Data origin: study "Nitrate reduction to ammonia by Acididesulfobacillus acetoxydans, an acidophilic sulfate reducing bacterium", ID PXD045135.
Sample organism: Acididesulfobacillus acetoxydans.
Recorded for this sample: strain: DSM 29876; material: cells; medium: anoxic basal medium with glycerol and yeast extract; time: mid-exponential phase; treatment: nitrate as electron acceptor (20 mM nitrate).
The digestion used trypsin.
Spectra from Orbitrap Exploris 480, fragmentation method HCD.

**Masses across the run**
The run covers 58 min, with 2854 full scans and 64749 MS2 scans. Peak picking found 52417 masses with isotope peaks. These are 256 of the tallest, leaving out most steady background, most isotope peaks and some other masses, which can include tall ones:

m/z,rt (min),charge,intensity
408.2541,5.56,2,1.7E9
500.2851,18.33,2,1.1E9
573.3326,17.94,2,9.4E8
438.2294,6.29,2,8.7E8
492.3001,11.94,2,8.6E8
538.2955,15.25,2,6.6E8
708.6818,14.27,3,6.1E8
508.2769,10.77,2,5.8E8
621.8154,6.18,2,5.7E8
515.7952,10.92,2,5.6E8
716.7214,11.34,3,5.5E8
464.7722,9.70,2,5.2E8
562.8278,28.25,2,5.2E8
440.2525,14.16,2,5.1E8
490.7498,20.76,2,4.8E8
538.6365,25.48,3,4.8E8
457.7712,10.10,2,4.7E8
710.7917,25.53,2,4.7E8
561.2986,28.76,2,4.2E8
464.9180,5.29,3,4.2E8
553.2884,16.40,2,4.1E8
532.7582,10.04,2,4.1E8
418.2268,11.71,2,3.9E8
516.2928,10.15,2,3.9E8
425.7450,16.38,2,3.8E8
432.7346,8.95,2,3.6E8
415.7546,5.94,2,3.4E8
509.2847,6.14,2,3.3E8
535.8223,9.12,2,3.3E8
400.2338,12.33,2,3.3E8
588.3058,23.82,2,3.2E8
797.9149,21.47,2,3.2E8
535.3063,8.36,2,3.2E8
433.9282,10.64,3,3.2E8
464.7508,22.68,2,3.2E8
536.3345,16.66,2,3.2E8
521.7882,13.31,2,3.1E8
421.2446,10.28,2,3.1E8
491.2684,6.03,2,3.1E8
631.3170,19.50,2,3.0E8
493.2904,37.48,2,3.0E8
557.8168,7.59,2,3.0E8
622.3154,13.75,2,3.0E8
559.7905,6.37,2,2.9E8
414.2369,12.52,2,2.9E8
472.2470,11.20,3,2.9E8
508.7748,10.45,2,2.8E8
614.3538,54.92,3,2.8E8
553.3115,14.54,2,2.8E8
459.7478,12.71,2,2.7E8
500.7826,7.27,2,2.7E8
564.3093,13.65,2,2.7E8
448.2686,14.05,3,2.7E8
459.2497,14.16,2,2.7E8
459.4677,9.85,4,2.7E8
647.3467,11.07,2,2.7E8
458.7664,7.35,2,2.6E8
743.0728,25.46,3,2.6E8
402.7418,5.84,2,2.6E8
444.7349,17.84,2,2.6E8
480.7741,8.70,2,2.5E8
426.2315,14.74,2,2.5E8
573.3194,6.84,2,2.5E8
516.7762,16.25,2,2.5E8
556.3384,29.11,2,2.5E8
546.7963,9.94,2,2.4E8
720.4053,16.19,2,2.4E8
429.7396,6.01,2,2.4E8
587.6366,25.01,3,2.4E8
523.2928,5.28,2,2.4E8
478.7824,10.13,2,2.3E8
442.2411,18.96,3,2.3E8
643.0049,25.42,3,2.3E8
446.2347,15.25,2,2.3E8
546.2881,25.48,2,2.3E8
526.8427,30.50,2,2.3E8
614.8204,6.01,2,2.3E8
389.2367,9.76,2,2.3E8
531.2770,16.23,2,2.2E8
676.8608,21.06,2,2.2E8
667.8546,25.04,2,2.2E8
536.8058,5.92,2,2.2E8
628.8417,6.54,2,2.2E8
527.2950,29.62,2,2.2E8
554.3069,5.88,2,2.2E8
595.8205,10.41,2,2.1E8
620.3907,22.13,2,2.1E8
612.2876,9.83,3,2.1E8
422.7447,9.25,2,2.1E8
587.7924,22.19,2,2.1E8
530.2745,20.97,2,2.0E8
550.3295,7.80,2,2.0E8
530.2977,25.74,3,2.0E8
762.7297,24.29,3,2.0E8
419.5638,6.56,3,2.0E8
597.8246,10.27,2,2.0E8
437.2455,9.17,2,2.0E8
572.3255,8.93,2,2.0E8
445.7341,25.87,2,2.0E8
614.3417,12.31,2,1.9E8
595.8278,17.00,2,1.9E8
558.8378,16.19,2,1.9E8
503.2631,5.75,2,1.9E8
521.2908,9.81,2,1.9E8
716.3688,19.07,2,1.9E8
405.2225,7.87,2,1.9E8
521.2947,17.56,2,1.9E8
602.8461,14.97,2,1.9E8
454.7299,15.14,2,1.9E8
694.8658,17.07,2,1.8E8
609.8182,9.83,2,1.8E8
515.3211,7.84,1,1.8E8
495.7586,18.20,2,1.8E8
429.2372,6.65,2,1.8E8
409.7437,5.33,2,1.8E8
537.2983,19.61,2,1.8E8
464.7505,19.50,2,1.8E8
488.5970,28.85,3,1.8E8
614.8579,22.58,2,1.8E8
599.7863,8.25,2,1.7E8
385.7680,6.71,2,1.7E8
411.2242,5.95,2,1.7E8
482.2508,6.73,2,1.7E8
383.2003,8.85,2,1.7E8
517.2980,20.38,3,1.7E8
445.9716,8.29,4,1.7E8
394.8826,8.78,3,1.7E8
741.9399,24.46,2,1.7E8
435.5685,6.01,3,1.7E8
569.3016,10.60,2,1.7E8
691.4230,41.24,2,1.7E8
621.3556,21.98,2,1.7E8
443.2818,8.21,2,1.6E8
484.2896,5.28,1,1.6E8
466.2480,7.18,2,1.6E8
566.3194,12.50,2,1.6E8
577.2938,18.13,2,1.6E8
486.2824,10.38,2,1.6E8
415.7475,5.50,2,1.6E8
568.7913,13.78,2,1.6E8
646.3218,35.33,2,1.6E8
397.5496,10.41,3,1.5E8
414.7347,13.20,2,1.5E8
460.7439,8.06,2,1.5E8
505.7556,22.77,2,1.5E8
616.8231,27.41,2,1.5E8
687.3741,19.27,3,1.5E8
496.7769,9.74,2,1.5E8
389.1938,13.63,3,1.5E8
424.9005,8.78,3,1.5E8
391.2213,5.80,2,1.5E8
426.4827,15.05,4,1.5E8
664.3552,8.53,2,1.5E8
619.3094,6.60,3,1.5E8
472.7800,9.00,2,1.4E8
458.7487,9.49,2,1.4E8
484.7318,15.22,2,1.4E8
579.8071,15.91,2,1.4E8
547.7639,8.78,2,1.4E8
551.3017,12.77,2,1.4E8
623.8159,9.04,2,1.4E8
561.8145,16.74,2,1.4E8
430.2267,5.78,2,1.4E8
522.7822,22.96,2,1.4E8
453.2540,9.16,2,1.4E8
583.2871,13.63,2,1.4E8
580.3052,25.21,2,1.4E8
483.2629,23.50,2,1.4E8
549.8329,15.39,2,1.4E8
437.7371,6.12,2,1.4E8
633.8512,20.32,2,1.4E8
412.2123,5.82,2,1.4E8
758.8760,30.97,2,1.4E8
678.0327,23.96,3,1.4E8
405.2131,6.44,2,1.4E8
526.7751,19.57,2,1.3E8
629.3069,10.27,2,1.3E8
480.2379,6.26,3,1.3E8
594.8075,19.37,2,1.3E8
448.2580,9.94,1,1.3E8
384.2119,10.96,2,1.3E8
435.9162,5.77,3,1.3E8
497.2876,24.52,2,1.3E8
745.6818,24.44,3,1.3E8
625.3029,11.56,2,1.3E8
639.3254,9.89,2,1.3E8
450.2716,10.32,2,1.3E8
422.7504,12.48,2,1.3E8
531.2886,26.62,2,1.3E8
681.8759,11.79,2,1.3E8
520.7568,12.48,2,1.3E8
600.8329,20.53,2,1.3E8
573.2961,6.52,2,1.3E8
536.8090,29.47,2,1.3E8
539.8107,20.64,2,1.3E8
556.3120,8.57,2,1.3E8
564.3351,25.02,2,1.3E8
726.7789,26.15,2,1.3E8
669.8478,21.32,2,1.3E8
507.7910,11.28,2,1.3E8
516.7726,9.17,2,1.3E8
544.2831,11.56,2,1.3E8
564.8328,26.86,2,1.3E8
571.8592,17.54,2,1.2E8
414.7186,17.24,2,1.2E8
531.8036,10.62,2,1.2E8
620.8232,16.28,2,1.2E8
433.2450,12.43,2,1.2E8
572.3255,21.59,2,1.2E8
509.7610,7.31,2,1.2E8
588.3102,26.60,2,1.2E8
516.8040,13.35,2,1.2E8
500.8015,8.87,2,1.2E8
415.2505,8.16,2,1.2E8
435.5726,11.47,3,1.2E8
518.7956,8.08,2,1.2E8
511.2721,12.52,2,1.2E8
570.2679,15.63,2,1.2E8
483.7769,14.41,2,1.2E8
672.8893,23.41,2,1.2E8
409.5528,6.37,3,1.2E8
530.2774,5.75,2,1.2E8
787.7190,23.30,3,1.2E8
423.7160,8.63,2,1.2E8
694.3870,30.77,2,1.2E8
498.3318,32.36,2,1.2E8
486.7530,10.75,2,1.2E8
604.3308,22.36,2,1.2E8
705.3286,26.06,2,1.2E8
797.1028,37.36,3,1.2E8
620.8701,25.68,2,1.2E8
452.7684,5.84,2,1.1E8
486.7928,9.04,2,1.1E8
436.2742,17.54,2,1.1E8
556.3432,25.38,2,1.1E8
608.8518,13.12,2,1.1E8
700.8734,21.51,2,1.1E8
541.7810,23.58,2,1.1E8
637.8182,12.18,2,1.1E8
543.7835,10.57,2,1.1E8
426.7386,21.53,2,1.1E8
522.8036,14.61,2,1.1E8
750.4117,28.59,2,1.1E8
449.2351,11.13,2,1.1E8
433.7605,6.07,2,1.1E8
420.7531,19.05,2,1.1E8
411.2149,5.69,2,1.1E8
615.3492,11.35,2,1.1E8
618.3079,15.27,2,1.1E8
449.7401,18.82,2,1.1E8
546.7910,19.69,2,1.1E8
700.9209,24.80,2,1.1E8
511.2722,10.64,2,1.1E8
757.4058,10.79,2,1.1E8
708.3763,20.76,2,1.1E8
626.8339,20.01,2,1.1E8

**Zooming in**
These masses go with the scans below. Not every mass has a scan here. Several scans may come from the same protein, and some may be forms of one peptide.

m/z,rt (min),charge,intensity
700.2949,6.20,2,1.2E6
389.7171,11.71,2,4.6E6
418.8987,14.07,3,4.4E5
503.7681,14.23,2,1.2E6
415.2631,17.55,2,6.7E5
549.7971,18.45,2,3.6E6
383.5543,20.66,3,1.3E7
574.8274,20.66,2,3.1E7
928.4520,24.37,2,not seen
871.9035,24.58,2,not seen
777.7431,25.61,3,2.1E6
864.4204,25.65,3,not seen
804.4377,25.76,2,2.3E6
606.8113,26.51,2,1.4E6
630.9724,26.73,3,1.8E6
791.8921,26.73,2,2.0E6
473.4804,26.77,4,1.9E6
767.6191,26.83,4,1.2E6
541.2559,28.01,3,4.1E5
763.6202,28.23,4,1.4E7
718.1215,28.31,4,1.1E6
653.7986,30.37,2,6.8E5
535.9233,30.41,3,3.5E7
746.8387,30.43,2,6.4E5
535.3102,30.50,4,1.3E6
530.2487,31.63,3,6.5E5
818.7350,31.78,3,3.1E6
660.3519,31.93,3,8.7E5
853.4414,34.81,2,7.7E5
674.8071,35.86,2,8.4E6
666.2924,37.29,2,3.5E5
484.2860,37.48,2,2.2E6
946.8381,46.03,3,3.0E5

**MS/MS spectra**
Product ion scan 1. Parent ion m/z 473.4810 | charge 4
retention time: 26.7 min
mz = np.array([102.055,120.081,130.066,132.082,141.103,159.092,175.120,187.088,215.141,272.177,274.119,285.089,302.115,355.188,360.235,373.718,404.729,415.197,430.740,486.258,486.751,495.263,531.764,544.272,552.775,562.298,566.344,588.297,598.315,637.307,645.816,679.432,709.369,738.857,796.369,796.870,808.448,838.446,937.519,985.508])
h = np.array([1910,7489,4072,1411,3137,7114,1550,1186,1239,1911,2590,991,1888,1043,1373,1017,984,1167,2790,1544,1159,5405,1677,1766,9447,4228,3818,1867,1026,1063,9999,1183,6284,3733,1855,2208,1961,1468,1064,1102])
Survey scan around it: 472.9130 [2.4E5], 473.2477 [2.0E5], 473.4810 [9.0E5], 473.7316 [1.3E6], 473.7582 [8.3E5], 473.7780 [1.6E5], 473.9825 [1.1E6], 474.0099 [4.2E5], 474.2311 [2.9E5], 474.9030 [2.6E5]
Ions assigned: y1 at 175.12 | y6^2 at 373.72 | y7^2 at 430.74 | y8^2 at 495.26 | y9^2 at 552.78 | y10^2 at 645.82 | y11^2 at 738.86 | y12^2 at 796.37 | b3 at 415.20 | y8-H2O^2 at 486.26 | y8-NH3^2 at 486.75 | y10-NH3^2 at 637.31 | a2 at 272.18 | WD-CO internal at 274.12 | WD internal at 302.12 | Imm-E at 102.06 | Imm-W at 159.09 | y12^2+i at 796.87
Candidate: IWDWWDENGKTRER (firm)
Likely also present: VVRPNIEEFVFSDGRK/4 at m/z 473.76, with y3 at 360.24 | y5 at 562.30 | b5 at 566.34 | b6 at 679.43 | y6 at 709.37 | b8 at 937.52

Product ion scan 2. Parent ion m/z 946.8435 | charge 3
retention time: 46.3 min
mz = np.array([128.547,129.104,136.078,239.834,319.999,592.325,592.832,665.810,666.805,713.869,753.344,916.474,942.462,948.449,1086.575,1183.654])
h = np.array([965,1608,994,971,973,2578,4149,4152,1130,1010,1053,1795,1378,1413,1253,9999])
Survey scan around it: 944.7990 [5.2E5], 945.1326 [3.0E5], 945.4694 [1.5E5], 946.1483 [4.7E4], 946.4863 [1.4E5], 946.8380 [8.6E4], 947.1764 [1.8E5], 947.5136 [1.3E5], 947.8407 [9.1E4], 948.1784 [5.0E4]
Ions assigned: y9 at 916.47 | y11 at 1086.58 | y12 at 1183.65 | y12^2 at 592.33 | b8 at 942.46 | b12^2 at 665.81
Candidate: LNDDRQTVAAMDLLVPGIGEIIGGSQR (tentative)

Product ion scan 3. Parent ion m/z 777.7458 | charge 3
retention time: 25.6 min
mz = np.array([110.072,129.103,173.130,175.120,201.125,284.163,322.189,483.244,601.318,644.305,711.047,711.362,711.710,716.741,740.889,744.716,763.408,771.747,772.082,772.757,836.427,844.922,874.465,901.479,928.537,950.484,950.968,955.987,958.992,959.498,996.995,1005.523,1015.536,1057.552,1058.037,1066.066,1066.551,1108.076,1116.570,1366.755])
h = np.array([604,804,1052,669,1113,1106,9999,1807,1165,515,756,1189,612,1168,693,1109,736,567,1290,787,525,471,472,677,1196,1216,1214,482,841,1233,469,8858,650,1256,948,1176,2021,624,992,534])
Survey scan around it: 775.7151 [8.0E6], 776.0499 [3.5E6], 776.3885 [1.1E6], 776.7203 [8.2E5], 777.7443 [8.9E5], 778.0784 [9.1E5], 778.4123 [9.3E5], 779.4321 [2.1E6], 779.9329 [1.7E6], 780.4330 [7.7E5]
Ions assigned: y1 at 175.12 | y2 at 322.19 | y7 at 836.43 | y8^2 at 483.24 | y14^2 at 844.92 | y15^2 at 901.48 | y16^2 at 958.99 | y17^2 at 1015.54 | y18^2 at 1066.07 | y19^2 at 1116.57 | b2 at 201.13 | b12 at 1366.76 | b18^2 at 1005.52 | y16-NH3^2 at 950.48 | y18-NH3^2 at 1057.55 | y19-NH3^2 at 1108.08 | b3-H2O at 284.16 | b18-NH3^2 at 997.00 | a2 at 173.13 | prec-H2O^3 at 771.75 | prec-NH3^3 at 772.08 | y16^2+i at 959.50
Candidate: VTTLDLNQLPRDESGRVDFR (firm)

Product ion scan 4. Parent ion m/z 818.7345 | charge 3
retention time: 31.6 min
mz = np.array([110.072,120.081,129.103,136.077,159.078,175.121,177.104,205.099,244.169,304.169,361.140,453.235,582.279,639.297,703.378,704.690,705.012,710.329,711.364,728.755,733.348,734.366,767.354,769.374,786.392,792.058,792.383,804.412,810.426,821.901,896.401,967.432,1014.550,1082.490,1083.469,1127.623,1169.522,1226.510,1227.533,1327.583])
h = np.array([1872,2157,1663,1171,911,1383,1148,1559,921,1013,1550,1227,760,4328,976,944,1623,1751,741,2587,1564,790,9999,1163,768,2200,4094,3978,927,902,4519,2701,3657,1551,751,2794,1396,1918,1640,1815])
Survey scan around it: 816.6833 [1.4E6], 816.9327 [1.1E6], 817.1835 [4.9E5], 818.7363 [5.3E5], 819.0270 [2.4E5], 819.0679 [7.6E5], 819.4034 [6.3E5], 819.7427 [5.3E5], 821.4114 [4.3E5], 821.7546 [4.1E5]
Ions assigned: y1 at 175.12 | y3 at 453.24 | y4 at 582.28 | y5 at 639.30 | y6 at 710.33 | y7 at 767.35 | y8 at 896.40 | y9 at 967.43 | y11 at 1169.52 | y12 at 1226.51 | y13 at 1327.58 | b2 at 205.10 | b3 at 304.17 | b7 at 804.41 | b9 at 1014.55 | b10 at 1127.62 | b7-H2O at 786.39 | a2 at 177.10 | TG internal at 159.08 | TGSD internal at 361.14 | Imm-H at 110.07 | Imm-F at 120.08 | Imm-Y at 136.08
Candidate: GFVYVHTPIITGSDAEGAGEMFR (firm)

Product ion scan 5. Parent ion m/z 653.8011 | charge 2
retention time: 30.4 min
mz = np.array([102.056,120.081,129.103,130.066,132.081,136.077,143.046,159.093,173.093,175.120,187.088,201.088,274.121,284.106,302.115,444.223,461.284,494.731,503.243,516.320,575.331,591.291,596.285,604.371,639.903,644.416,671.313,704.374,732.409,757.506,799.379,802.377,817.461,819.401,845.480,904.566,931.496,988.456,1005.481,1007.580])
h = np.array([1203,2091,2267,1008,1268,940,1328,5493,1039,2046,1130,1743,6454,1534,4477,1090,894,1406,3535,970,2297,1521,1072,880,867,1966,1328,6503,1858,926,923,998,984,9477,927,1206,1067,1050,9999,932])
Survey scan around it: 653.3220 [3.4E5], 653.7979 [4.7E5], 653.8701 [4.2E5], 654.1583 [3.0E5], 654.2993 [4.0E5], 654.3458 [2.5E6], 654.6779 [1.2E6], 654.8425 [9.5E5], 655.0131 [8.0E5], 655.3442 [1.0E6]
Ions assigned: y1 at 175.12 | y4 at 461.28 | y5 at 575.33 | y6 at 704.37 | y7 at 819.40 | y8 at 1005.48 | y8^2 at 503.24 | y9^2 at 596.29 | b2 at 302.12 | y7-NH3 at 802.38 | y8-NH3 at 988.46 | y8-NH3^2 at 494.73 | b2-H2O at 284.11 | a2 at 274.12 | Imm-E at 102.06 | Imm-W at 159.09
Candidate: DWWDENGKTR (firm)

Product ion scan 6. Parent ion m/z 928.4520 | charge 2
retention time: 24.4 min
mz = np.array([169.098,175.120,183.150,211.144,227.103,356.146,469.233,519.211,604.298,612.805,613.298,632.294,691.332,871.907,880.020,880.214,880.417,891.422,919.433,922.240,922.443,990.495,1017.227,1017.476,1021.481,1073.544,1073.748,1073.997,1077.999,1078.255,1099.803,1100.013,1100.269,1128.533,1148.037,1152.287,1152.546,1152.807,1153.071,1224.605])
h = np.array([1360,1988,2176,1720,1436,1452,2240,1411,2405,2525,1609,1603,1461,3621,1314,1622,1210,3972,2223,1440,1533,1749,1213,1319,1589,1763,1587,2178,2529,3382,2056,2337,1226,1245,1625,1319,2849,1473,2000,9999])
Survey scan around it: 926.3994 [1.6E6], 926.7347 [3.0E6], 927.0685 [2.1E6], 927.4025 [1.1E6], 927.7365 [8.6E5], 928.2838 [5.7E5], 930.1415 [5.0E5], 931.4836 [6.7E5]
Ions assigned: y1 at 175.12 | y5 at 691.33 | y7 at 891.42 | y8 at 990.50 | y10 at 1224.61 | y10^2 at 612.81 | y14^2 at 871.91 | b2 at 211.14 | b4 at 469.23 | b5 at 632.29 | y10-NH3^2 at 604.30 | a2 at 183.15 | prec-H2O^2 at 919.43 | PE internal at 227.10 | PEE internal at 356.15 | PEEY internal at 519.21
Candidate: LPEEYPHVAEFHTMR (firm)

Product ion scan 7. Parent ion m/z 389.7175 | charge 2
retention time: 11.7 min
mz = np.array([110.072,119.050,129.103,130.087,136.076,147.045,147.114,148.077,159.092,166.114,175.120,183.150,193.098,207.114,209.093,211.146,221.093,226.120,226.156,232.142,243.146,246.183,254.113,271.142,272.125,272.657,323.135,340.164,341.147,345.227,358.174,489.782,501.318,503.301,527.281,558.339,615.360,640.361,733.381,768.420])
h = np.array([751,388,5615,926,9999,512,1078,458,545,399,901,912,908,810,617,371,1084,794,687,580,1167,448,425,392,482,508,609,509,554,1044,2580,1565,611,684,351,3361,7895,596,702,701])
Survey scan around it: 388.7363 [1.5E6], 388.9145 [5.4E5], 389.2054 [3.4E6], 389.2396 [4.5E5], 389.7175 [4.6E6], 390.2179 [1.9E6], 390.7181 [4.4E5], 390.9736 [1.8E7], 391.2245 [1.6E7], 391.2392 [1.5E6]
Ions assigned: y1 at 175.12 | y2 at 232.14 | y3 at 345.23 | y5 at 501.32 | y6 at 558.34 | y7 at 615.36 | b2 at 221.09 | a2 at 193.10 | GGGV internal at 271.14 | Imm-Y at 136.08
Candidate: YGGGVIGR (firm)

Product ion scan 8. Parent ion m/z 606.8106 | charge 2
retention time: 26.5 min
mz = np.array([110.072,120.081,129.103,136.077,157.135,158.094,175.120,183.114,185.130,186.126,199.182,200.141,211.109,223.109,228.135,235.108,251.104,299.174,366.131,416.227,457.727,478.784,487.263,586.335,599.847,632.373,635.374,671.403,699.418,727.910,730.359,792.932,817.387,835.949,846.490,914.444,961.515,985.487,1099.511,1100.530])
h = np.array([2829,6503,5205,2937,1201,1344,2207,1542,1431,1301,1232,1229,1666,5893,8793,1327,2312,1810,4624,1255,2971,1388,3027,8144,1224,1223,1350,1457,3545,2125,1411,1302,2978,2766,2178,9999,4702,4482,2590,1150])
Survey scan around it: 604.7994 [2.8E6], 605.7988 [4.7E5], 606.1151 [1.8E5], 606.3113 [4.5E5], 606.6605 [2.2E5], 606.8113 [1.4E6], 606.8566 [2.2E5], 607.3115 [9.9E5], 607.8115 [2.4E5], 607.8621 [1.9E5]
Ions assigned: y5 at 730.36 | y6 at 817.39 | y7 at 914.44 | y7^2 at 457.73 | y8 at 985.49 | y9 at 1099.51 | b2 at 228.14 | b3 at 299.17 | y1-H2O at 129.10 | b2-NH3 at 211.11 | a2 at 200.14 | Imm-F at 120.08 | Imm-Y at 136.08
Candidate: INAPSAW(+15.99)FYK (fair)

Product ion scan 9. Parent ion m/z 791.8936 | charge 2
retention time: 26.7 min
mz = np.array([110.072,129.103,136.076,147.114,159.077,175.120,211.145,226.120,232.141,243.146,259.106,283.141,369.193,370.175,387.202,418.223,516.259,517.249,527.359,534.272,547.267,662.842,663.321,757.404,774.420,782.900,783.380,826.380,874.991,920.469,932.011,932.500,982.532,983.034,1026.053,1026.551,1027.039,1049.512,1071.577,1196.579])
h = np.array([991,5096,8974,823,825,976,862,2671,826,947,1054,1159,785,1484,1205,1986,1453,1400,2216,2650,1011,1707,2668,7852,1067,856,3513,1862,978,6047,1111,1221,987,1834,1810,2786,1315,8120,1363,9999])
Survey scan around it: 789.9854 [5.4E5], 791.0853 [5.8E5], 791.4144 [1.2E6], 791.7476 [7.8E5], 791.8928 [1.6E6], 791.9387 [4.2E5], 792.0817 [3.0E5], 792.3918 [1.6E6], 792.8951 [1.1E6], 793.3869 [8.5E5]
Ions assigned: y1 at 175.12 | y2 at 232.14 | y3 at 418.22 | y4 at 547.27 | y6 at 757.40 | y7 at 920.47 | y8 at 1049.51 | y9 at 1196.58 | y10^2 at 662.84 | b3 at 259.11 | b4 at 387.20 | b5 at 534.27 | b6 at 663.32 | b7 at 826.38 | b4-H2O at 369.19 | b4-NH3 at 370.18 | b5-H2O at 516.26 | b5-NH3 at 517.25 | prec-NH3^2 at 783.38 | PI internal at 211.15 | NK internal at 243.15 | Imm-Y at 136.08
Candidate: SGNKFEYPIEWGR (firm)

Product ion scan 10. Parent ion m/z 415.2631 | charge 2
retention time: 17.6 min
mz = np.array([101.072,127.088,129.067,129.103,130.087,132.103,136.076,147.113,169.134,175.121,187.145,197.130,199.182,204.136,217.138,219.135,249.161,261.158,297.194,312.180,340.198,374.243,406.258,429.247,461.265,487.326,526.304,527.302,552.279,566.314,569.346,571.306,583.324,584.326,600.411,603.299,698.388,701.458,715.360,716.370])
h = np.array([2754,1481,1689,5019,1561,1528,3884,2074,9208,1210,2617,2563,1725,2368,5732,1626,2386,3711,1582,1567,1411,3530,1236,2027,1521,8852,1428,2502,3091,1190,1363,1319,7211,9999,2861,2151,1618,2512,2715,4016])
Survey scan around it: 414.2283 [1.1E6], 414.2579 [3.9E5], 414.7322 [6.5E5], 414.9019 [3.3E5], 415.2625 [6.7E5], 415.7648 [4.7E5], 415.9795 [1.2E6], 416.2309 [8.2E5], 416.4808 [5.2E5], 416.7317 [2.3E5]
Ions assigned: y1 at 147.11 | y2 at 204.14 | y3 at 261.16 | y4 at 374.24 | y5 at 487.33 | y6 at 600.41 | y7 at 701.46 | b2 at 129.07 | y1-H2O at 129.10 | y1-NH3 at 130.09 | a2 at 101.07 | prec-H2O^2 at 406.26
Candidate: GATILLGGK (firm)

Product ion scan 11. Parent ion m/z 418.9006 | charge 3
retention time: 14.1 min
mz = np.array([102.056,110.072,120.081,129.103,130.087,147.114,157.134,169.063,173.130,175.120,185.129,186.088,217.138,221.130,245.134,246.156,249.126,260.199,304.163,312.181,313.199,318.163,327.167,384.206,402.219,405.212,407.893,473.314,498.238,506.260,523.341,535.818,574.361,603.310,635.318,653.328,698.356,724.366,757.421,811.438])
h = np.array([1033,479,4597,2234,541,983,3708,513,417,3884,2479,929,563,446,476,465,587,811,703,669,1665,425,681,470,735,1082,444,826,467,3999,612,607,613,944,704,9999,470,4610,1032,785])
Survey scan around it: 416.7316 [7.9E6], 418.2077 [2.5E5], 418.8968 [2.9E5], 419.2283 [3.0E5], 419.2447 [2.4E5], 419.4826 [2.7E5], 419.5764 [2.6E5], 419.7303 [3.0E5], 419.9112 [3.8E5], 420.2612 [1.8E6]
Ions assigned: y1 at 175.12 | y2 at 246.16 | y5 at 603.31 | b3 at 313.20 | b5 at 523.34 | Imm-E at 102.06
Candidate: RGVPLEEVEAR (good)

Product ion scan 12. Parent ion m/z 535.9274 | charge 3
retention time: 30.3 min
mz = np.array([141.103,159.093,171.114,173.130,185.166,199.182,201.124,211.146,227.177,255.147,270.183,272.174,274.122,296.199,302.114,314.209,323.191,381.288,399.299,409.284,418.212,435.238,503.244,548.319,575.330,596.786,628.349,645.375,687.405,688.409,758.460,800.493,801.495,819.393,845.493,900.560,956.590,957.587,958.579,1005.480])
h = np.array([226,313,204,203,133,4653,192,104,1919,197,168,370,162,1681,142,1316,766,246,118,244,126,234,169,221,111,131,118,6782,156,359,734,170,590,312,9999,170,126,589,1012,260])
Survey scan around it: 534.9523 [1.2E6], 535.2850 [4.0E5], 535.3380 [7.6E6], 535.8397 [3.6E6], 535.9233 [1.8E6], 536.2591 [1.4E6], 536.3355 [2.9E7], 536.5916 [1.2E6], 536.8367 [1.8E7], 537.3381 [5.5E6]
Relative to scan 5, the neutral mass is about 299.17 Da heavier. Shared peaks include scan 5's y5, y7, y8 and y8^2.
Ions assigned: y5 at 575.33 | y7 at 819.39 | y8 at 1005.48 | y8^2 at 503.24 | a2 at 272.17 | Imm-W at 159.09
Candidate: IWDWWDENGKTR (good)
Likely also present: IISLPLYPR/2 at m/z 536.34, with b2 at 227.18 | b3 at 314.21 | y3 at 435.24 | y4 at 548.32 | y5 at 645.38 | y6 at 758.46 | b7 at 800.49 | y7 at 845.49

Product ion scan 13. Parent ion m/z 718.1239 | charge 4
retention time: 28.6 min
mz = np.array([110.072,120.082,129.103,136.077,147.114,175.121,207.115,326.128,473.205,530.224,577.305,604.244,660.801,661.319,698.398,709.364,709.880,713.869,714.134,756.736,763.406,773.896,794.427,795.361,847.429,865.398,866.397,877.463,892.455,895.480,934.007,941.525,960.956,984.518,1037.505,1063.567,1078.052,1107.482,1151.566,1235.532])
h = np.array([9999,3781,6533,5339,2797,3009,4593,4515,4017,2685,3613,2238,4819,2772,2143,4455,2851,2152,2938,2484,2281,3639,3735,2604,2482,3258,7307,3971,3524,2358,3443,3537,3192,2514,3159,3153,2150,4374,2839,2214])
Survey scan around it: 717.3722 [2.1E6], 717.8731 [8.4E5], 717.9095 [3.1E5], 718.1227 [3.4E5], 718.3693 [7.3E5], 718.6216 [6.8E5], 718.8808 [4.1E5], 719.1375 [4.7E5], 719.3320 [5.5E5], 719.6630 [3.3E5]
Ions assigned: y1 at 147.11 | y9 at 1063.57 | y25^3 at 892.46 | b14^2 at 660.80 | b16^2 at 773.90 | b17^2 at 847.43 | y1-H2O at 129.10 | y12-H2O^2 at 709.88 | prec-NH3^4 at 713.87 | Imm-H at 110.07 | Imm-F at 120.08
Candidate: HGSGLTNVHGSTGDLIFLGMKTEELQK (tentative)

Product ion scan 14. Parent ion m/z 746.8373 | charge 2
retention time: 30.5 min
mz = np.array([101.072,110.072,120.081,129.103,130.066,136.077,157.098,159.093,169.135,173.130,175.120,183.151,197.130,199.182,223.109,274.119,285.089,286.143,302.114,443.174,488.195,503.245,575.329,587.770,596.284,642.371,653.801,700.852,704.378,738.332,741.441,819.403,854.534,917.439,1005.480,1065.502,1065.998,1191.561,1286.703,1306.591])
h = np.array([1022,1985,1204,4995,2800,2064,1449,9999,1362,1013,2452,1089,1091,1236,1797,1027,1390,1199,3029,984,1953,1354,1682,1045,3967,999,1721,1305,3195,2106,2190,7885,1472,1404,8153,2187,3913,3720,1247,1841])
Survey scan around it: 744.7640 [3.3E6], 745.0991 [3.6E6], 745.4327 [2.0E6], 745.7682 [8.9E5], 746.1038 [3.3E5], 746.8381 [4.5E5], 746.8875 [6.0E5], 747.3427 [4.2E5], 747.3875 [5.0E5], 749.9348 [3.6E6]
Relative to scan 12, the neutral mass is about 113.10 Da lighter. The two peak together, so the shorter may have broken off the longer in the ion source. The peaks in common include scan 12's y5, y7, y8 and y8^2.
Ions assigned: y1 at 175.12 | y5 at 575.33 | y6 at 704.38 | y7 at 819.40 | y8 at 1005.48 | y8^2 at 503.25 | y9 at 1191.56 | y9^2 at 596.28 | y10 at 1306.59 | y10^2 at 653.80 | b2 at 302.11 | b3 at 488.20 | y9-NH3^2 at 587.77 | a2 at 274.12 | prec-NH3^2 at 738.33 | Imm-W at 159.09
Candidate: WDWWDENGKTR (firm)

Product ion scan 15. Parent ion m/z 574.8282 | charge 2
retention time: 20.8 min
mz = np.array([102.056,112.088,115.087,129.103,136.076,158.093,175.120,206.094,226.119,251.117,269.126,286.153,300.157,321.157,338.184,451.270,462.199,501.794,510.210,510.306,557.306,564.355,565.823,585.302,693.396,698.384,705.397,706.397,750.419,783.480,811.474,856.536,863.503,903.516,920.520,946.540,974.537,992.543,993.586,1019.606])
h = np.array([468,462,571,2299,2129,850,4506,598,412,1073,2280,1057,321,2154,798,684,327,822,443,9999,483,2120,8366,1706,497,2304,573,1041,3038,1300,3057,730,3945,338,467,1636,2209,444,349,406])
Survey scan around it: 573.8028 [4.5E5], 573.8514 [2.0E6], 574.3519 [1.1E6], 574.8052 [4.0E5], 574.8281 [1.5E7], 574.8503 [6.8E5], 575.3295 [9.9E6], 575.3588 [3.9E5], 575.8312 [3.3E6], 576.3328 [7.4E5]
Ions assigned: y1 at 175.12 | y2 at 338.18 | y3 at 451.27 | y4 at 564.36 | y5 at 693.40 | y6 at 750.42 | y7 at 863.50 | y8 at 1019.61 | y8^2 at 510.31 | b2 at 286.15 | b5 at 585.30 | b6 at 698.38 | b7 at 811.47 | b8 at 974.54 | y1-NH3 at 158.09 | y2-NH3 at 321.16 | y8-NH3^2 at 501.79 | b2-NH3 at 269.13 | a1 at 102.06 | a5 at 557.31 | a7 at 783.48 | a8 at 946.54 | prec-H2O^2 at 565.82 | LGE internal at 300.16 | Imm-R-NH3 at 112.09 | Imm-Y at 136.08
Candidate: ERLGELIYR (firm)

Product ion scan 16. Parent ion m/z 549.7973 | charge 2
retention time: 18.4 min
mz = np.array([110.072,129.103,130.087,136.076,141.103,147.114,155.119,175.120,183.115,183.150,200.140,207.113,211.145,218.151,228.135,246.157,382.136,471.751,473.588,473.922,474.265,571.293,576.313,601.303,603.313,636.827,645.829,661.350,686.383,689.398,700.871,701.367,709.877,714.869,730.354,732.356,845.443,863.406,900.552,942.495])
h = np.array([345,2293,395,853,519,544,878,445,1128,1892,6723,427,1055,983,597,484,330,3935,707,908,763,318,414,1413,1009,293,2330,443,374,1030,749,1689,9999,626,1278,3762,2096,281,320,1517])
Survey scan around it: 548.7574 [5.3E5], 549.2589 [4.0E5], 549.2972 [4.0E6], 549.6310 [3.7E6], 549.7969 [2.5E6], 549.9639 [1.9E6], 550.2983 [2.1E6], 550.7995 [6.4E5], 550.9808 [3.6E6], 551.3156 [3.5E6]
Compared with scan 11, this peptide measures about 156.10 Da lighter. Recurring here: scan 11's y1, y2 and y5.
Ions assigned: y1 at 175.12 | y2 at 246.16 | y4 at 474.27 | y5 at 603.31 | y6 at 732.36 | y7 at 845.44 | y8 at 942.50 | y8^2 at 471.75 | a2 at 129.10
Candidate: GVPLEEVEAR (firm)

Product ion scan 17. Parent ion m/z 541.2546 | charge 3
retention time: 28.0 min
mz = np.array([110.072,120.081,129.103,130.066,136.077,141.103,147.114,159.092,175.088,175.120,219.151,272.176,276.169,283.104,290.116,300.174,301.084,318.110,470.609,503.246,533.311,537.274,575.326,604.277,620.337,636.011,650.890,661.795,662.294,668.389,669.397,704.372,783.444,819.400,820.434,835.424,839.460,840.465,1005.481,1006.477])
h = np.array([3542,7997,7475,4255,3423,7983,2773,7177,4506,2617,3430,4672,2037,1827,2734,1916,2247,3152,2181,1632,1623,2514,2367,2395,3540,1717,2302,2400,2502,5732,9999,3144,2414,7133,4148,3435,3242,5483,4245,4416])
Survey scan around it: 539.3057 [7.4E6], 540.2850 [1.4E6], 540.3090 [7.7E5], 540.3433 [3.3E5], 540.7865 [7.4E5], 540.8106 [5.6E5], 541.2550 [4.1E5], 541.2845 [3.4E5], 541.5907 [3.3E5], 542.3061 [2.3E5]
Against scan 12, this peptide measures about 15.98 Da heavier. Shared peaks include scan 12's y5, y7, y8 and y8^2.
Ions assigned: y1 at 175.12 | y2 at 276.17 | y5 at 575.33 | y6 at 704.37 | y7 at 819.40 | y8 at 1005.48 | y8^2 at 503.25 | y9^2 at 604.28 | y10^2 at 661.80 | b2 at 300.17 | a2 at 272.18 | Imm-W at 159.09 | y10^2+i at 662.29 | y8+i at 1006.48
Candidate: IWDW(+15.99)WDENGKTR (good)

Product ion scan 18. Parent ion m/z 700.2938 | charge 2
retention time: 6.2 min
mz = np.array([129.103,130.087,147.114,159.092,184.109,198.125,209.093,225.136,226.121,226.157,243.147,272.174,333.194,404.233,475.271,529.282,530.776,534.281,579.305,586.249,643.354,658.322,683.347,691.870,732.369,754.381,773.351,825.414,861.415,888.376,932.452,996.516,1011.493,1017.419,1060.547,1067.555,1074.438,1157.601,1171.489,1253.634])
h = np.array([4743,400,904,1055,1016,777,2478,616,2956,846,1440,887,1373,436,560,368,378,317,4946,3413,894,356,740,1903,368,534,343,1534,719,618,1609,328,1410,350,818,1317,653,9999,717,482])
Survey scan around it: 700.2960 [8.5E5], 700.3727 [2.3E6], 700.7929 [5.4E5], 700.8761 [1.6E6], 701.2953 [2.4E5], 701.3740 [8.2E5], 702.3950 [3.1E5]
Ions assigned: y2 at 272.17 | y5 at 529.28 | y6 at 658.32 | y7 at 773.35 | y8 at 888.38 | y9 at 1017.42 | y10 at 1074.44 | y11 at 1171.49 | y11^2 at 586.25
Candidate: GGNPGEDDEAGEPR (good)
Likely also present: NKPKAEQEAAWK/2 at m/z 700.37, with y1 at 147.11 | b2 at 243.15 | y2 at 333.19 | y3 at 404.23 | y4 at 475.27 | y6 at 732.37 | y7 at 861.42 | y8 at 932.45 | b9 at 996.52 | y9 at 1060.55 | b10 at 1067.56 | y10 at 1157.60 | b11 at 1253.63

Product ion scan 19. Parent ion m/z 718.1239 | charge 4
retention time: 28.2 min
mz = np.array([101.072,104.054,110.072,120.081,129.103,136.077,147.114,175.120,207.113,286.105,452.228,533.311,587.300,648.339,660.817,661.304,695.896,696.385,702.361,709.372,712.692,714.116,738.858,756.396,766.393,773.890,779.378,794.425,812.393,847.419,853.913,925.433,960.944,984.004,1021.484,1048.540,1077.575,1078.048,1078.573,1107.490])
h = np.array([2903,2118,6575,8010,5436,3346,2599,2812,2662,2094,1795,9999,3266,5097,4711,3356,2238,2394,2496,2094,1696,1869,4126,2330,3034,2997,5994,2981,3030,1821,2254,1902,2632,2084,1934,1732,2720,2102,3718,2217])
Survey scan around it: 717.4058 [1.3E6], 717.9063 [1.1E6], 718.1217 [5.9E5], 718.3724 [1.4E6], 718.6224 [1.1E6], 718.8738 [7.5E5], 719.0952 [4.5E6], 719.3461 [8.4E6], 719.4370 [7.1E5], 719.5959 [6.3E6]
Ions assigned: y1 at 147.11 | y18^2 at 984.00 | b5 at 452.23 | b8 at 766.39 | b14^2 at 660.82 | b16^2 at 773.89 | b17^2 at 847.42 | y1-H2O at 129.10 | Imm-Q at 101.07 | Imm-M at 104.05 | Imm-H at 110.07 | Imm-F at 120.08
Candidate: HGSGLTNVHGSTGDLIFLGMKTEELQK (tentative)
Likely also present: STDPGSKDKGGELGFFTQNQMDPAFAK/4 at m/z 719.09, with y5 at 533.31 | y6 at 648.34 | y7 at 779.38 | y9 at 1021.48

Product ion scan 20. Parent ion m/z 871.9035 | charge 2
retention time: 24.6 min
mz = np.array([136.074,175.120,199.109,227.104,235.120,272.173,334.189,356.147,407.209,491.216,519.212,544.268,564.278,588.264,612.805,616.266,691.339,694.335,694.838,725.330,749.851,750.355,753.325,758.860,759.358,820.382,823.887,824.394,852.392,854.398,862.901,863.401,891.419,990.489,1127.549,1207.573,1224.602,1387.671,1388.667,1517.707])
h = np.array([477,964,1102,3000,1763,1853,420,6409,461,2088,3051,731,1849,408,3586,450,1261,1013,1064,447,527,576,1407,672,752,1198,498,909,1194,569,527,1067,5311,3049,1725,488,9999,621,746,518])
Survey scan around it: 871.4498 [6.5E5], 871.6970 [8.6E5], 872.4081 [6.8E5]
Compared with scan 6, this peptide measures about 113.10 Da lighter. The peaks in common include that scan's y1, y5, y7, y8, y10 and y10^2.
Ions assigned: y1 at 175.12 | y3 at 407.21 | y4 at 544.27 | y5 at 691.34 | y6 at 820.38 | y7 at 891.42 | y8 at 990.49 | y9 at 1127.55 | y9^2 at 564.28 | y10 at 1224.60 | y10^2 at 612.81 | y11 at 1387.67 | y11^2 at 694.34 | y12^2 at 758.86 | b2 at 227.10 | b3 at 356.15 | b4 at 519.21 | b5 at 616.27 | b6 at 753.33 | b7 at 852.39 | y10-NH3 at 1207.57 | y12-H2O^2 at 749.85 | a2 at 199.11 | a4 at 491.22 | a6 at 725.33 | a7 at 824.39 | prec-H2O^2 at 862.90 | prec-NH3^2 at 863.40 | PH internal at 235.12 | PHV internal at 334.19 | Imm-Y at 136.07 | y11^2+i at 694.84 | y12-H2O^2+i at 750.36 | y12^2+i at 759.36 | y11+i at 1388.67
Candidate: PEEYPHVAEFHTMR (firm)

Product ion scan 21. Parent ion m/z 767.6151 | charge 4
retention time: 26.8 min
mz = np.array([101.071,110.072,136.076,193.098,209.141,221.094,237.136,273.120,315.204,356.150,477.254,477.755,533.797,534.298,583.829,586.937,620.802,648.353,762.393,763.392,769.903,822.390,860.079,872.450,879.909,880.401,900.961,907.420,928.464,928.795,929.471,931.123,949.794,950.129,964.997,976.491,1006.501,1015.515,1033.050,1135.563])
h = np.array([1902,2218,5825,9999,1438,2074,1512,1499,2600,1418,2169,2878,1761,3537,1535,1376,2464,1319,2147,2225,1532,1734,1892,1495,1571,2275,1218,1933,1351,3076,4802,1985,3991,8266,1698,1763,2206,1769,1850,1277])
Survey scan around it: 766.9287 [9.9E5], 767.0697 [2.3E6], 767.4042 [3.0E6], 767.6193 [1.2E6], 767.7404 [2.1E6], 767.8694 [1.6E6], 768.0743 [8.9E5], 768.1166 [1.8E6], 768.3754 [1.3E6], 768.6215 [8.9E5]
Ions assigned: y7 at 907.42 | y10^2 at 620.80 | y14^2 at 879.91 | y14^3 at 586.94 | y25^3 at 949.79 | b2 at 221.09 | a2 at 193.10 | PEE internal at 356.15 | Imm-H at 110.07 | Imm-Y at 136.08 | y25^3+i at 950.13
Candidate: GYGGGVIGRYTDLPEEYPHVAEFHTM(+15.99)R (tentative)

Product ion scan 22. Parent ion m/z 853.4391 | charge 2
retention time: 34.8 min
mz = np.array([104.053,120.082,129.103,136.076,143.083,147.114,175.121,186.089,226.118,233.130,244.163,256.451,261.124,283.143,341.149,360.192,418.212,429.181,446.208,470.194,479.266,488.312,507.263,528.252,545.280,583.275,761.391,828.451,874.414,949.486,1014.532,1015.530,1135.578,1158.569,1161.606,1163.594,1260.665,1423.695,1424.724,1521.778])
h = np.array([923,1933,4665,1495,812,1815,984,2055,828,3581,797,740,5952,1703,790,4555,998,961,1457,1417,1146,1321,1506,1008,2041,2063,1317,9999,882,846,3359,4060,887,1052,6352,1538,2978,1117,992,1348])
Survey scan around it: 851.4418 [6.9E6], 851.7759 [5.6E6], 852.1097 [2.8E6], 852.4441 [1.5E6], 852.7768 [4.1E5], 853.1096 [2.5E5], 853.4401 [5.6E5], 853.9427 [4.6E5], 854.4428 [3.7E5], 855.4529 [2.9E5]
Ions assigned: y1 at 147.11 | y4 at 488.31 | y7 at 828.45 | y8 at 1014.53 | y9 at 1161.61 | y10 at 1260.67 | b2 at 186.09 | b3 at 283.14 | b4 at 446.21 | b5 at 545.28 | y1-H2O at 129.10 | b4-NH3 at 429.18 | b5-NH3 at 528.25 | a4 at 418.21 | PQ internal at 226.12 | PY-CO internal at 233.13 | PY internal at 261.12 | PQD internal at 341.15 | PYV internal at 360.19 | PQDE internal at 470.19 | PYVF internal at 507.26 | PQDEI internal at 583.28 | Imm-F at 120.08 | Imm-Y at 136.08 | y8+i at 1015.53
Candidate: ANPYVFWPQDEIVK (firm)

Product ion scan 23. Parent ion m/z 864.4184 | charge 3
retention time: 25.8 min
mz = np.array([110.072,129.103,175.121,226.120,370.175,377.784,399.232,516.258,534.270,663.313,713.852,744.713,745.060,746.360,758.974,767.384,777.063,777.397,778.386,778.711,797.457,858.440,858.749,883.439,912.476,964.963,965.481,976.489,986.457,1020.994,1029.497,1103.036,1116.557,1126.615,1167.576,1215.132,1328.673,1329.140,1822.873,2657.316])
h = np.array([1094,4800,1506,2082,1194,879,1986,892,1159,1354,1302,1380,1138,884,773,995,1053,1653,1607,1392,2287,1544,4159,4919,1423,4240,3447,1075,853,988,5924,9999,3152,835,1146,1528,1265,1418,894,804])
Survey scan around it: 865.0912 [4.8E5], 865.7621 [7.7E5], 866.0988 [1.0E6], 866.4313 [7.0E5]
Against scan 9, this peptide measures about 1008.46 Da heavier. The peaks in common include scan 9's b5, b6 and y1.
Ions assigned: y1 at 175.12 | y11^2 at 713.85 | y14^2 at 883.44 | y15^2 at 964.96 | y16^2 at 1029.50 | y17^2 at 1103.04 | y18^3 at 778.39 | b5 at 534.27 | b6 at 663.31 | y16-NH3^2 at 1020.99 | b4-NH3 at 370.18 | b5-H2O at 516.26 | prec-NH3^3 at 858.75 | Imm-H at 110.07
Candidate: SGNKFEYPIEWGRDLQTEHER (good)

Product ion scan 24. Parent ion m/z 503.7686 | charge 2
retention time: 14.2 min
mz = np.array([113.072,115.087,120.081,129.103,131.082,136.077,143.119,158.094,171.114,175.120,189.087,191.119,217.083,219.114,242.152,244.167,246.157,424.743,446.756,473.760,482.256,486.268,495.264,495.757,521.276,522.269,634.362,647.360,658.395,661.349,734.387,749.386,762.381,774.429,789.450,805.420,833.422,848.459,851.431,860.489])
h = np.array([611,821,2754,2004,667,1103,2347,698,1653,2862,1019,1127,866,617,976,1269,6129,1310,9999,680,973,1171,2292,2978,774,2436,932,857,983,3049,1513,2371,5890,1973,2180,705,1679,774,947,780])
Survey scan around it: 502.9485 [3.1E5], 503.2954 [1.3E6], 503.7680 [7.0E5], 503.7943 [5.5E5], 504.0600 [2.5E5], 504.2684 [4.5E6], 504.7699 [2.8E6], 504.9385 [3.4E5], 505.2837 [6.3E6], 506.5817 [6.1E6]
Ions assigned: y2 at 244.17 | y4 at 521.28 | y5 at 634.36 | y6 at 749.39 | y7 at 848.46 | y1-H2O at 129.10 | a2 at 131.08 | Imm-Y at 136.08
Candidate: GTVDIYNPK (good)
Likely also present: DTLRFEAR/2 at m/z 504.27, with y1 at 175.12 | b2 at 217.08 | y2 at 246.16 | b4 at 486.27 | y4 at 522.27 | b6 at 762.38 | b7 at 833.42

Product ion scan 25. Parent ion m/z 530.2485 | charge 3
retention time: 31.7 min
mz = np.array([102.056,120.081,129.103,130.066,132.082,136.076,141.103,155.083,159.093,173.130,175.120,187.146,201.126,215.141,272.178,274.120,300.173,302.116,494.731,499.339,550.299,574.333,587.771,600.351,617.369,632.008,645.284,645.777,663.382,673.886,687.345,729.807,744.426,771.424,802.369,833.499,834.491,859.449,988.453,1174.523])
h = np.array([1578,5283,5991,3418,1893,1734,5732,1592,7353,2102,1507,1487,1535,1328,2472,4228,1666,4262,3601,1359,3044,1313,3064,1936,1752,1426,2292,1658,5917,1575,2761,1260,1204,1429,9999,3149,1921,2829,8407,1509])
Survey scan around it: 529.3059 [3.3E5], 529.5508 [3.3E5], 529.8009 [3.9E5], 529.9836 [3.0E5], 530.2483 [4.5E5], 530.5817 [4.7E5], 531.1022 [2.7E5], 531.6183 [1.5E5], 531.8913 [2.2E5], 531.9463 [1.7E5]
Compared with scan 12, the neutral mass is about 17.04 Da lighter. Shifted by that mass, divided by the ion's charge: that scan's y7 to 802.37, y8 to 988.45, y8^2 to 494.73.
Ions assigned: y1 at 175.12 | y6 at 687.35 | y7 at 802.37 | y8 at 988.45 | y8^2 at 494.73 | y9 at 1174.52 | y9^2 at 587.77 | y10^2 at 645.28 | b2 at 300.17 | y11-NH3^2 at 729.81 | a2 at 272.18 | Imm-E at 102.06 | Imm-W at 159.09
Candidate: IWDWWDEN(-17.03)GKTR (fair)

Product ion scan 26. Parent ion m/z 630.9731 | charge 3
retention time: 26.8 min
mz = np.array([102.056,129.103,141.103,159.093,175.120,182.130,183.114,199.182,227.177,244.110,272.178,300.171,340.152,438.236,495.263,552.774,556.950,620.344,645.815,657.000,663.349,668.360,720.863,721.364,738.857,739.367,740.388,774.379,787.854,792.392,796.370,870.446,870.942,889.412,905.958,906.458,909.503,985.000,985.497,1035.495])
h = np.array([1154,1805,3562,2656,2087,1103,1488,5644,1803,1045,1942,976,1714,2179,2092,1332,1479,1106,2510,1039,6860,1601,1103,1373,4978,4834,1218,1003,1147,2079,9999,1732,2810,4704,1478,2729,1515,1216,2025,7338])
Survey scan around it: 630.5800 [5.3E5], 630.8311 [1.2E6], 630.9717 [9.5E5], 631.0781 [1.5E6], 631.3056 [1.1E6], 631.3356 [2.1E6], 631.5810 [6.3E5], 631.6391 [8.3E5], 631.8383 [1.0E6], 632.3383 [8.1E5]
The same neutral mass as scan 1, in a different charge state and at about the same time. Shared peaks include that scan's y1, y8^2, y9^2, y10^2, y11^2 and y12^2.
Ions assigned: y1 at 175.12 | y8^2 at 495.26 | y9^2 at 552.77 | y10^2 at 645.82 | y11^2 at 738.86 | y12^2 at 796.37 | y13^2 at 889.41 | b2 at 300.17 | y12-NH3^2 at 787.85 | a2 at 272.18 | Imm-E at 102.06 | Imm-W at 159.09
Candidate: IWDWWDENGKTRER (firm)
Likely also present: LLGWEPQYAGK/2 at m/z 631.34, with b2 at 227.18 | y4 at 438.24 | y6 at 663.35 | y7 at 792.39 | y9 at 1035.50

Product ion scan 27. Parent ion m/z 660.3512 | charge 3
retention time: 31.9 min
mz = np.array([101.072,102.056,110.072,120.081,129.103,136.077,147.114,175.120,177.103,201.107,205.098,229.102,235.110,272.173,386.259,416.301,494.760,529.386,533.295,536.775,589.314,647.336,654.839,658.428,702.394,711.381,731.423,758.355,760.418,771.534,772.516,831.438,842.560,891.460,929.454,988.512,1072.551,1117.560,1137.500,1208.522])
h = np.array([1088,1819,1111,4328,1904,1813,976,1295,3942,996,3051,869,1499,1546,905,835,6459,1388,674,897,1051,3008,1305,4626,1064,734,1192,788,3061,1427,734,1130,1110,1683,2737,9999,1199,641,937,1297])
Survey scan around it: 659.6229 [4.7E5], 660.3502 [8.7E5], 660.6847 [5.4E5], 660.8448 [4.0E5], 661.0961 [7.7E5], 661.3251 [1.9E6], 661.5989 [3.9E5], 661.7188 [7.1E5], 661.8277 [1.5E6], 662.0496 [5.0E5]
Ions assigned: y1 at 147.11 | y3 at 416.30 | y4 at 529.39 | y5 at 658.43 | y6^2 at 386.26 | y7 at 842.56 | b7 at 758.36 | b10 at 1137.50 | b11 at 1208.52 | y1-H2O at 129.10 | Imm-E at 102.06 | Imm-H at 110.07 | Imm-F at 120.08 | Imm-Y at 136.08
Candidate: SDFGHLTYSEAIEILRK (good)
Likely also present: TRSPFLEKYADLFPEDPMKEVK/4 at m/z 660.85, with b5 at 589.31 | b6 at 702.39 | y6 at 731.42 | b7 at 831.44

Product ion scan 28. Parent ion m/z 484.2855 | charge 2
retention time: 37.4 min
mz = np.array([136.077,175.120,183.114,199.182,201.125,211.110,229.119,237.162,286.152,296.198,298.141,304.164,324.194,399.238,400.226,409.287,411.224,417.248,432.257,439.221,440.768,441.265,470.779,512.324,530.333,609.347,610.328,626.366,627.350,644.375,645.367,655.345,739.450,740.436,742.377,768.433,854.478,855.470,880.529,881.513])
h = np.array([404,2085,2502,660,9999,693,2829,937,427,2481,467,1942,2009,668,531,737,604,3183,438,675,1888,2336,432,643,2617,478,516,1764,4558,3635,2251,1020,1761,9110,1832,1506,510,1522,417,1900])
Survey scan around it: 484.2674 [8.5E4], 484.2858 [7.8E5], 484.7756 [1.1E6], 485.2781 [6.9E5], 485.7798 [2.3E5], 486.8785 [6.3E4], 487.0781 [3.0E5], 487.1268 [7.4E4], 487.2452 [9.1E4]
Ions assigned: y1 at 175.12 | y2 at 304.16 | y3 at 417.25 | y4 at 530.33 | y5 at 644.38 | b2 at 211.11 | b3 at 324.19 | y2-H2O at 286.15 | y3-H2O at 399.24 | y3-NH3 at 400.23 | y4-H2O at 512.32 | y5-H2O at 626.37 | y5-NH3 at 627.35 | y6-H2O at 739.45 | y6-NH3 at 740.44 | a2 at 183.11 | a3 at 296.20
Candidate: D(-18.01)LLNLLER (tentative)

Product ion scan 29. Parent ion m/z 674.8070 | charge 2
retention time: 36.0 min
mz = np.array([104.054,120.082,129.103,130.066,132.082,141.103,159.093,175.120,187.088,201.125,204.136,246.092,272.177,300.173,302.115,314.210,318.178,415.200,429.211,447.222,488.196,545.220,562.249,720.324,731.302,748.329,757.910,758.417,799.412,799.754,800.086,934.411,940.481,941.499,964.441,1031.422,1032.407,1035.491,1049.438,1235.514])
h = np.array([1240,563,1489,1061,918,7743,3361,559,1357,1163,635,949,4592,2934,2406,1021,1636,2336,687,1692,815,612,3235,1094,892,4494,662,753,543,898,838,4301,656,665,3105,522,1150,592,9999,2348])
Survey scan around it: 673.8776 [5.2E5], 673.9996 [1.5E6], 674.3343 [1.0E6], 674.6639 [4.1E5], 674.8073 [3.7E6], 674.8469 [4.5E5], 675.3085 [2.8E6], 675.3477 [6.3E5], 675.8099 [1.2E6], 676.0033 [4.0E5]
Ions assigned: y2 at 204.14 | y3 at 318.18 | y4 at 447.22 | y5 at 562.25 | y6 at 748.33 | y7 at 934.41 | y8 at 1049.44 | y9 at 1235.51 | b2 at 300.17 | b3 at 415.20 | b7 at 1031.42 | y1-H2O at 129.10 | y4-H2O at 429.21 | y5-NH3 at 545.22 | y6-NH3 at 731.30 | y8-NH3 at 1032.41 | a2 at 272.18 | WD internal at 302.12 | WDW internal at 488.20 | Imm-W at 159.09
Candidate: IWDWWDENGK (firm)

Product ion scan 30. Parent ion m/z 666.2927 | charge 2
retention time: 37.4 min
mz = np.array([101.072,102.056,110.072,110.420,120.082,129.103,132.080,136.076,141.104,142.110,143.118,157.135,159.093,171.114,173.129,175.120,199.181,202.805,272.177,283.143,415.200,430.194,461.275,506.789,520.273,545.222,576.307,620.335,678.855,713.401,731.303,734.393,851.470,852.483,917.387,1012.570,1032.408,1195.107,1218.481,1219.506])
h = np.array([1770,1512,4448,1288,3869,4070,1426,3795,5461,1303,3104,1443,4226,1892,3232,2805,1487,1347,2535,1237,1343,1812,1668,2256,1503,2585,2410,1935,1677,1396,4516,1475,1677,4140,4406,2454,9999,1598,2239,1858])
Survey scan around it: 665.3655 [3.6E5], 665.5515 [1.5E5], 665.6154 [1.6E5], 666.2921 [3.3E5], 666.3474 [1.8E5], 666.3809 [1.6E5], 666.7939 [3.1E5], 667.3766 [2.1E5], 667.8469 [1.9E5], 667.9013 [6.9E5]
Against scan 29, this peptide measures about 17.03 Da lighter. The peaks in common include scan 29's b3. Shifted by that mass: that scan's y4 to 430.19, y5 to 545.22, y6 to 731.30, y7 to 917.39, y8 to 1032.41.
Ions assigned: y4 at 430.19 | y5 at 545.22 | y6 at 731.30 | y7 at 917.39 | y8 at 1032.41 | y9 at 1218.48 | b3 at 415.20 | y1-H2O at 129.10 | y3-H2O at 283.14 | a2 at 272.18 | Imm-E at 102.06 | Imm-W at 159.09
Candidate: IWDWWDEN(-17.03)GK (fair)

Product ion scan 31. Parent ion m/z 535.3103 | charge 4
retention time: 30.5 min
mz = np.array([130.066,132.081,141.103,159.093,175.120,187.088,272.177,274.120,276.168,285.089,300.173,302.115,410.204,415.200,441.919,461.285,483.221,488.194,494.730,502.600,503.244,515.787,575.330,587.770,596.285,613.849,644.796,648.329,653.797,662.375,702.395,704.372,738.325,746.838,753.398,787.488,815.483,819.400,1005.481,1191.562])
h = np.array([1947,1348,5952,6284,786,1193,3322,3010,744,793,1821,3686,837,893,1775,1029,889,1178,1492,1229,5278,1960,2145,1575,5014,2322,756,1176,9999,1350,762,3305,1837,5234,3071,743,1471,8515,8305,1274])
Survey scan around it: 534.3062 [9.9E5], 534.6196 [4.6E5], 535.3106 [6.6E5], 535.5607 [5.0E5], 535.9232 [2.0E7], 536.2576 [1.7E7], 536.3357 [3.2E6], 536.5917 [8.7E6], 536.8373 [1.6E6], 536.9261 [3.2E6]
Ions assigned: y1 at 175.12 | y8^2 at 515.79 | y10^2 at 613.85 | y11^2 at 662.38 | y11^3 at 441.92 | b6 at 702.40 | b7 at 815.48 | a7 at 787.49
Candidate: FLREVGLPPVPQMVFRPR (good)
Likely also present: IWDWWDENGKTR/3 at m/z 535.92, with y2 at 276.17 | b2 at 300.17 | b3 at 415.20 | y4 at 461.29 | y5 at 575.33 | y6 at 704.37 | y7 at 819.40 | y8 at 1005.48 | y9 at 1191.56

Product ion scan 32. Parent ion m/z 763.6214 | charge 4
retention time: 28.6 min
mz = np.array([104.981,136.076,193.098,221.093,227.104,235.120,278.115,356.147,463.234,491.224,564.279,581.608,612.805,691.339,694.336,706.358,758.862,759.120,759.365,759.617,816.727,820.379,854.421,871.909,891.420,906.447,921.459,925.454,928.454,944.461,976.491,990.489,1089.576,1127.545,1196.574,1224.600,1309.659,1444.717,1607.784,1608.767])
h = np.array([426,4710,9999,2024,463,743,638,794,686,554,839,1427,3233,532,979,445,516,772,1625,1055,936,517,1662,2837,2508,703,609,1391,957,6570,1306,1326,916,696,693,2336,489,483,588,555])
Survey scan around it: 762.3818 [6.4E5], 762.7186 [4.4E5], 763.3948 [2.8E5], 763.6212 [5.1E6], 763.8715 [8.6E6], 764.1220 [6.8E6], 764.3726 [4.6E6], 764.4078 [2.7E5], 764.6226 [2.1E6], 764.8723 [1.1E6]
Against scan 6, the neutral mass is about 1195.57 Da heavier. Recurring here: that scan's y5, y7, y8, y10, y10^2 and y14^2.
Ions assigned: y5 at 691.34 | y6 at 820.38 | y7 at 891.42 | y8 at 990.49 | y9 at 1127.55 | y9^2 at 564.28 | y10 at 1224.60 | y10^2 at 612.81 | y11^2 at 694.34 | y12^2 at 758.86 | y14^2 at 871.91 | y14^3 at 581.61 | y15^2 at 928.45 | y20^3 at 816.73 | y21^3 at 854.42 | y23^3 at 906.45 | y24^3 at 925.45 | y25^3 at 944.46 | b2 at 221.09 | b3 at 278.12 | b6 at 491.22 | b12 at 1196.57 | b13 at 1309.66 | a2 at 193.10 | a6 at 463.23 | prec-H2O^4 at 759.12 | prec-NH3^4 at 759.37 | PE internal at 227.10 | PH internal at 235.12 | PEE internal at 356.15 | Imm-Y at 136.08 | prec-NH3^4+i at 759.62
Candidate: GYGGGVIGRYTDLPEEYPHVAEFHTMR (firm)

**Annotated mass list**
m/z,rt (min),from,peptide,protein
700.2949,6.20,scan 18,GGNPGEDDEAGEPR,hisB
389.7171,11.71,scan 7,YGGGVIGR,Sulfite reductase (NADPH) (A0A8S0W6P1)
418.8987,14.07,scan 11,RGVPLEEVEAR,50S ribosomal protein L30e-like (A0A8S0W6L9)
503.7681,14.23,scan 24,GTVDIYNPK,50S ribosomal protein L30e-like (A0A8S0W6L9)
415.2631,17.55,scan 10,GATILLGGK,Sulfite reductase (NADPH) (A0A8S0W6P1)
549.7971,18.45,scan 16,GVPLEEVEAR,50S ribosomal protein L30e-like (A0A8S0W6L9)
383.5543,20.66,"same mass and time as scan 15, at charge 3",ERLGELIYR,Sulfite reductase (NADPH) (A0A8S0W6P1)
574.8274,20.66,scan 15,ERLGELIYR,Sulfite reductase (NADPH) (A0A8S0W6P1)
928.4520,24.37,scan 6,LPEEYPHVAEFHTMR,Sulfite reductase (NADPH) (A0A8S0W6P1)
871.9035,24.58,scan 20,PEEYPHVAEFHTMR,Sulfite reductase (NADPH) (A0A8S0W6P1)
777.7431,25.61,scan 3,VTTLDLNQLPRDESGRVDFR,asnS
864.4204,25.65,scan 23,SGNKFEYPIEWGRDLQTEHER,asnS
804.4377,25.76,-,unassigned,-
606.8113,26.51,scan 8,INAPSAW(+15.99)FYK (uncertain),"Sulfite reductase (NADPH) (A0A8S0W6P1), if the peptide is right"
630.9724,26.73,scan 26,IWDWWDENGKTRER,Sulfite reductase (NADPH) (A0A8S0W6P1)
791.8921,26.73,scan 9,SGNKFEYPIEWGR,asnS
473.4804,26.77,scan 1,IWDWWDENGKTRER,Sulfite reductase (NADPH) (A0A8S0W6P1)
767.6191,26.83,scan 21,GYGGGVIGRYTDLPEEYPHVAEFHTM(+15.99)R (uncertain),"Sulfite reductase (NADPH) (A0A8S0W6P1), if the peptide is right"
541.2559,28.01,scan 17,IWDW(+15.99)WDENGKTR,Sulfite reductase (NADPH) (A0A8S0W6P1)
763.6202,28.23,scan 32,GYGGGVIGRYTDLPEEYPHVAEFHTMR,Sulfite reductase (NADPH) (A0A8S0W6P1)
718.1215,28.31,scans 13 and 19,HGSGLTNVHGSTGDLIFLGMKTEELQK (uncertain),"Sulfite reductase (NADPH) (A0A8S0W6P1), if the peptide is right"
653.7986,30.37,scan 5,DWWDENGKTR,Sulfite reductase (NADPH) (A0A8S0W6P1)
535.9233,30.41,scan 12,IWDWWDENGKTR,Sulfite reductase (NADPH) (A0A8S0W6P1)
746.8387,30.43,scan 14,WDWWDENGKTR,Sulfite reductase (NADPH) (A0A8S0W6P1)
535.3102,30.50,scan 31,FLREVGLPPVPQMVFRPR,Sulfite reductase (NADPH) (A0A8S0W6P1)
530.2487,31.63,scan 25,IWDWWDEN(-17.03)GKTR (uncertain),"Sulfite reductase (NADPH) (A0A8S0W6P1), if the peptide is right"
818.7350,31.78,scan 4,GFVYVHTPIITGSDAEGAGEMFR,asnS
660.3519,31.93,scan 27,SDFGHLTYSEAIEILRK,asnS
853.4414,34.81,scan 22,ANPYVFWPQDEIVK,Sulfite reductase (NADPH) (A0A8S0W6P1)
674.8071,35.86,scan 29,IWDWWDENGK,Sulfite reductase (NADPH) (A0A8S0W6P1)
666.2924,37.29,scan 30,IWDWWDEN(-17.03)GK (uncertain),"Sulfite reductase (NADPH) (A0A8S0W6P1), if the peptide is right"
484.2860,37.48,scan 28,D(-18.01)LLNLLER (only a guess),"Sulfite reductase (NADPH) (A0A8S0W6P1), if the peptide is right"
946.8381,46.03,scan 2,LNDDRQTVAAMDLLVPGIGEIIGGSQR (uncertain),"asnS, if the peptide is right"

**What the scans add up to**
- Scans 1, 5, 6, 7, 10, 12, 14, 15, 17, 20, 22, 26, 29, 31 and 32: 13 peptides of Sulfite reductase (NADPH) (DEACI_0668, A0A8S0W6P1). These scans cover residues 62-88, 297-305, 338-358 and 364-395 of its 395 residues. Scans 8, 13, 19, 21, 25, 28 and 30 may belong here too.
- Scans 3, 4, 9, 23 and 27: 5 peptides of Asparagine--tRNA ligase (asnS, A0A8S0VW59). These scans cover residues 153-195 and 303-340 of its 463 residues. Scan 2 may belong here too.
- Scans 11, 16 and 24: 3 peptides of 50S ribosomal protein L30e-like (DEACI_0605, A0A8S0W6L9). These scans cover residues 70-80 and 148-156 of its 265 residues.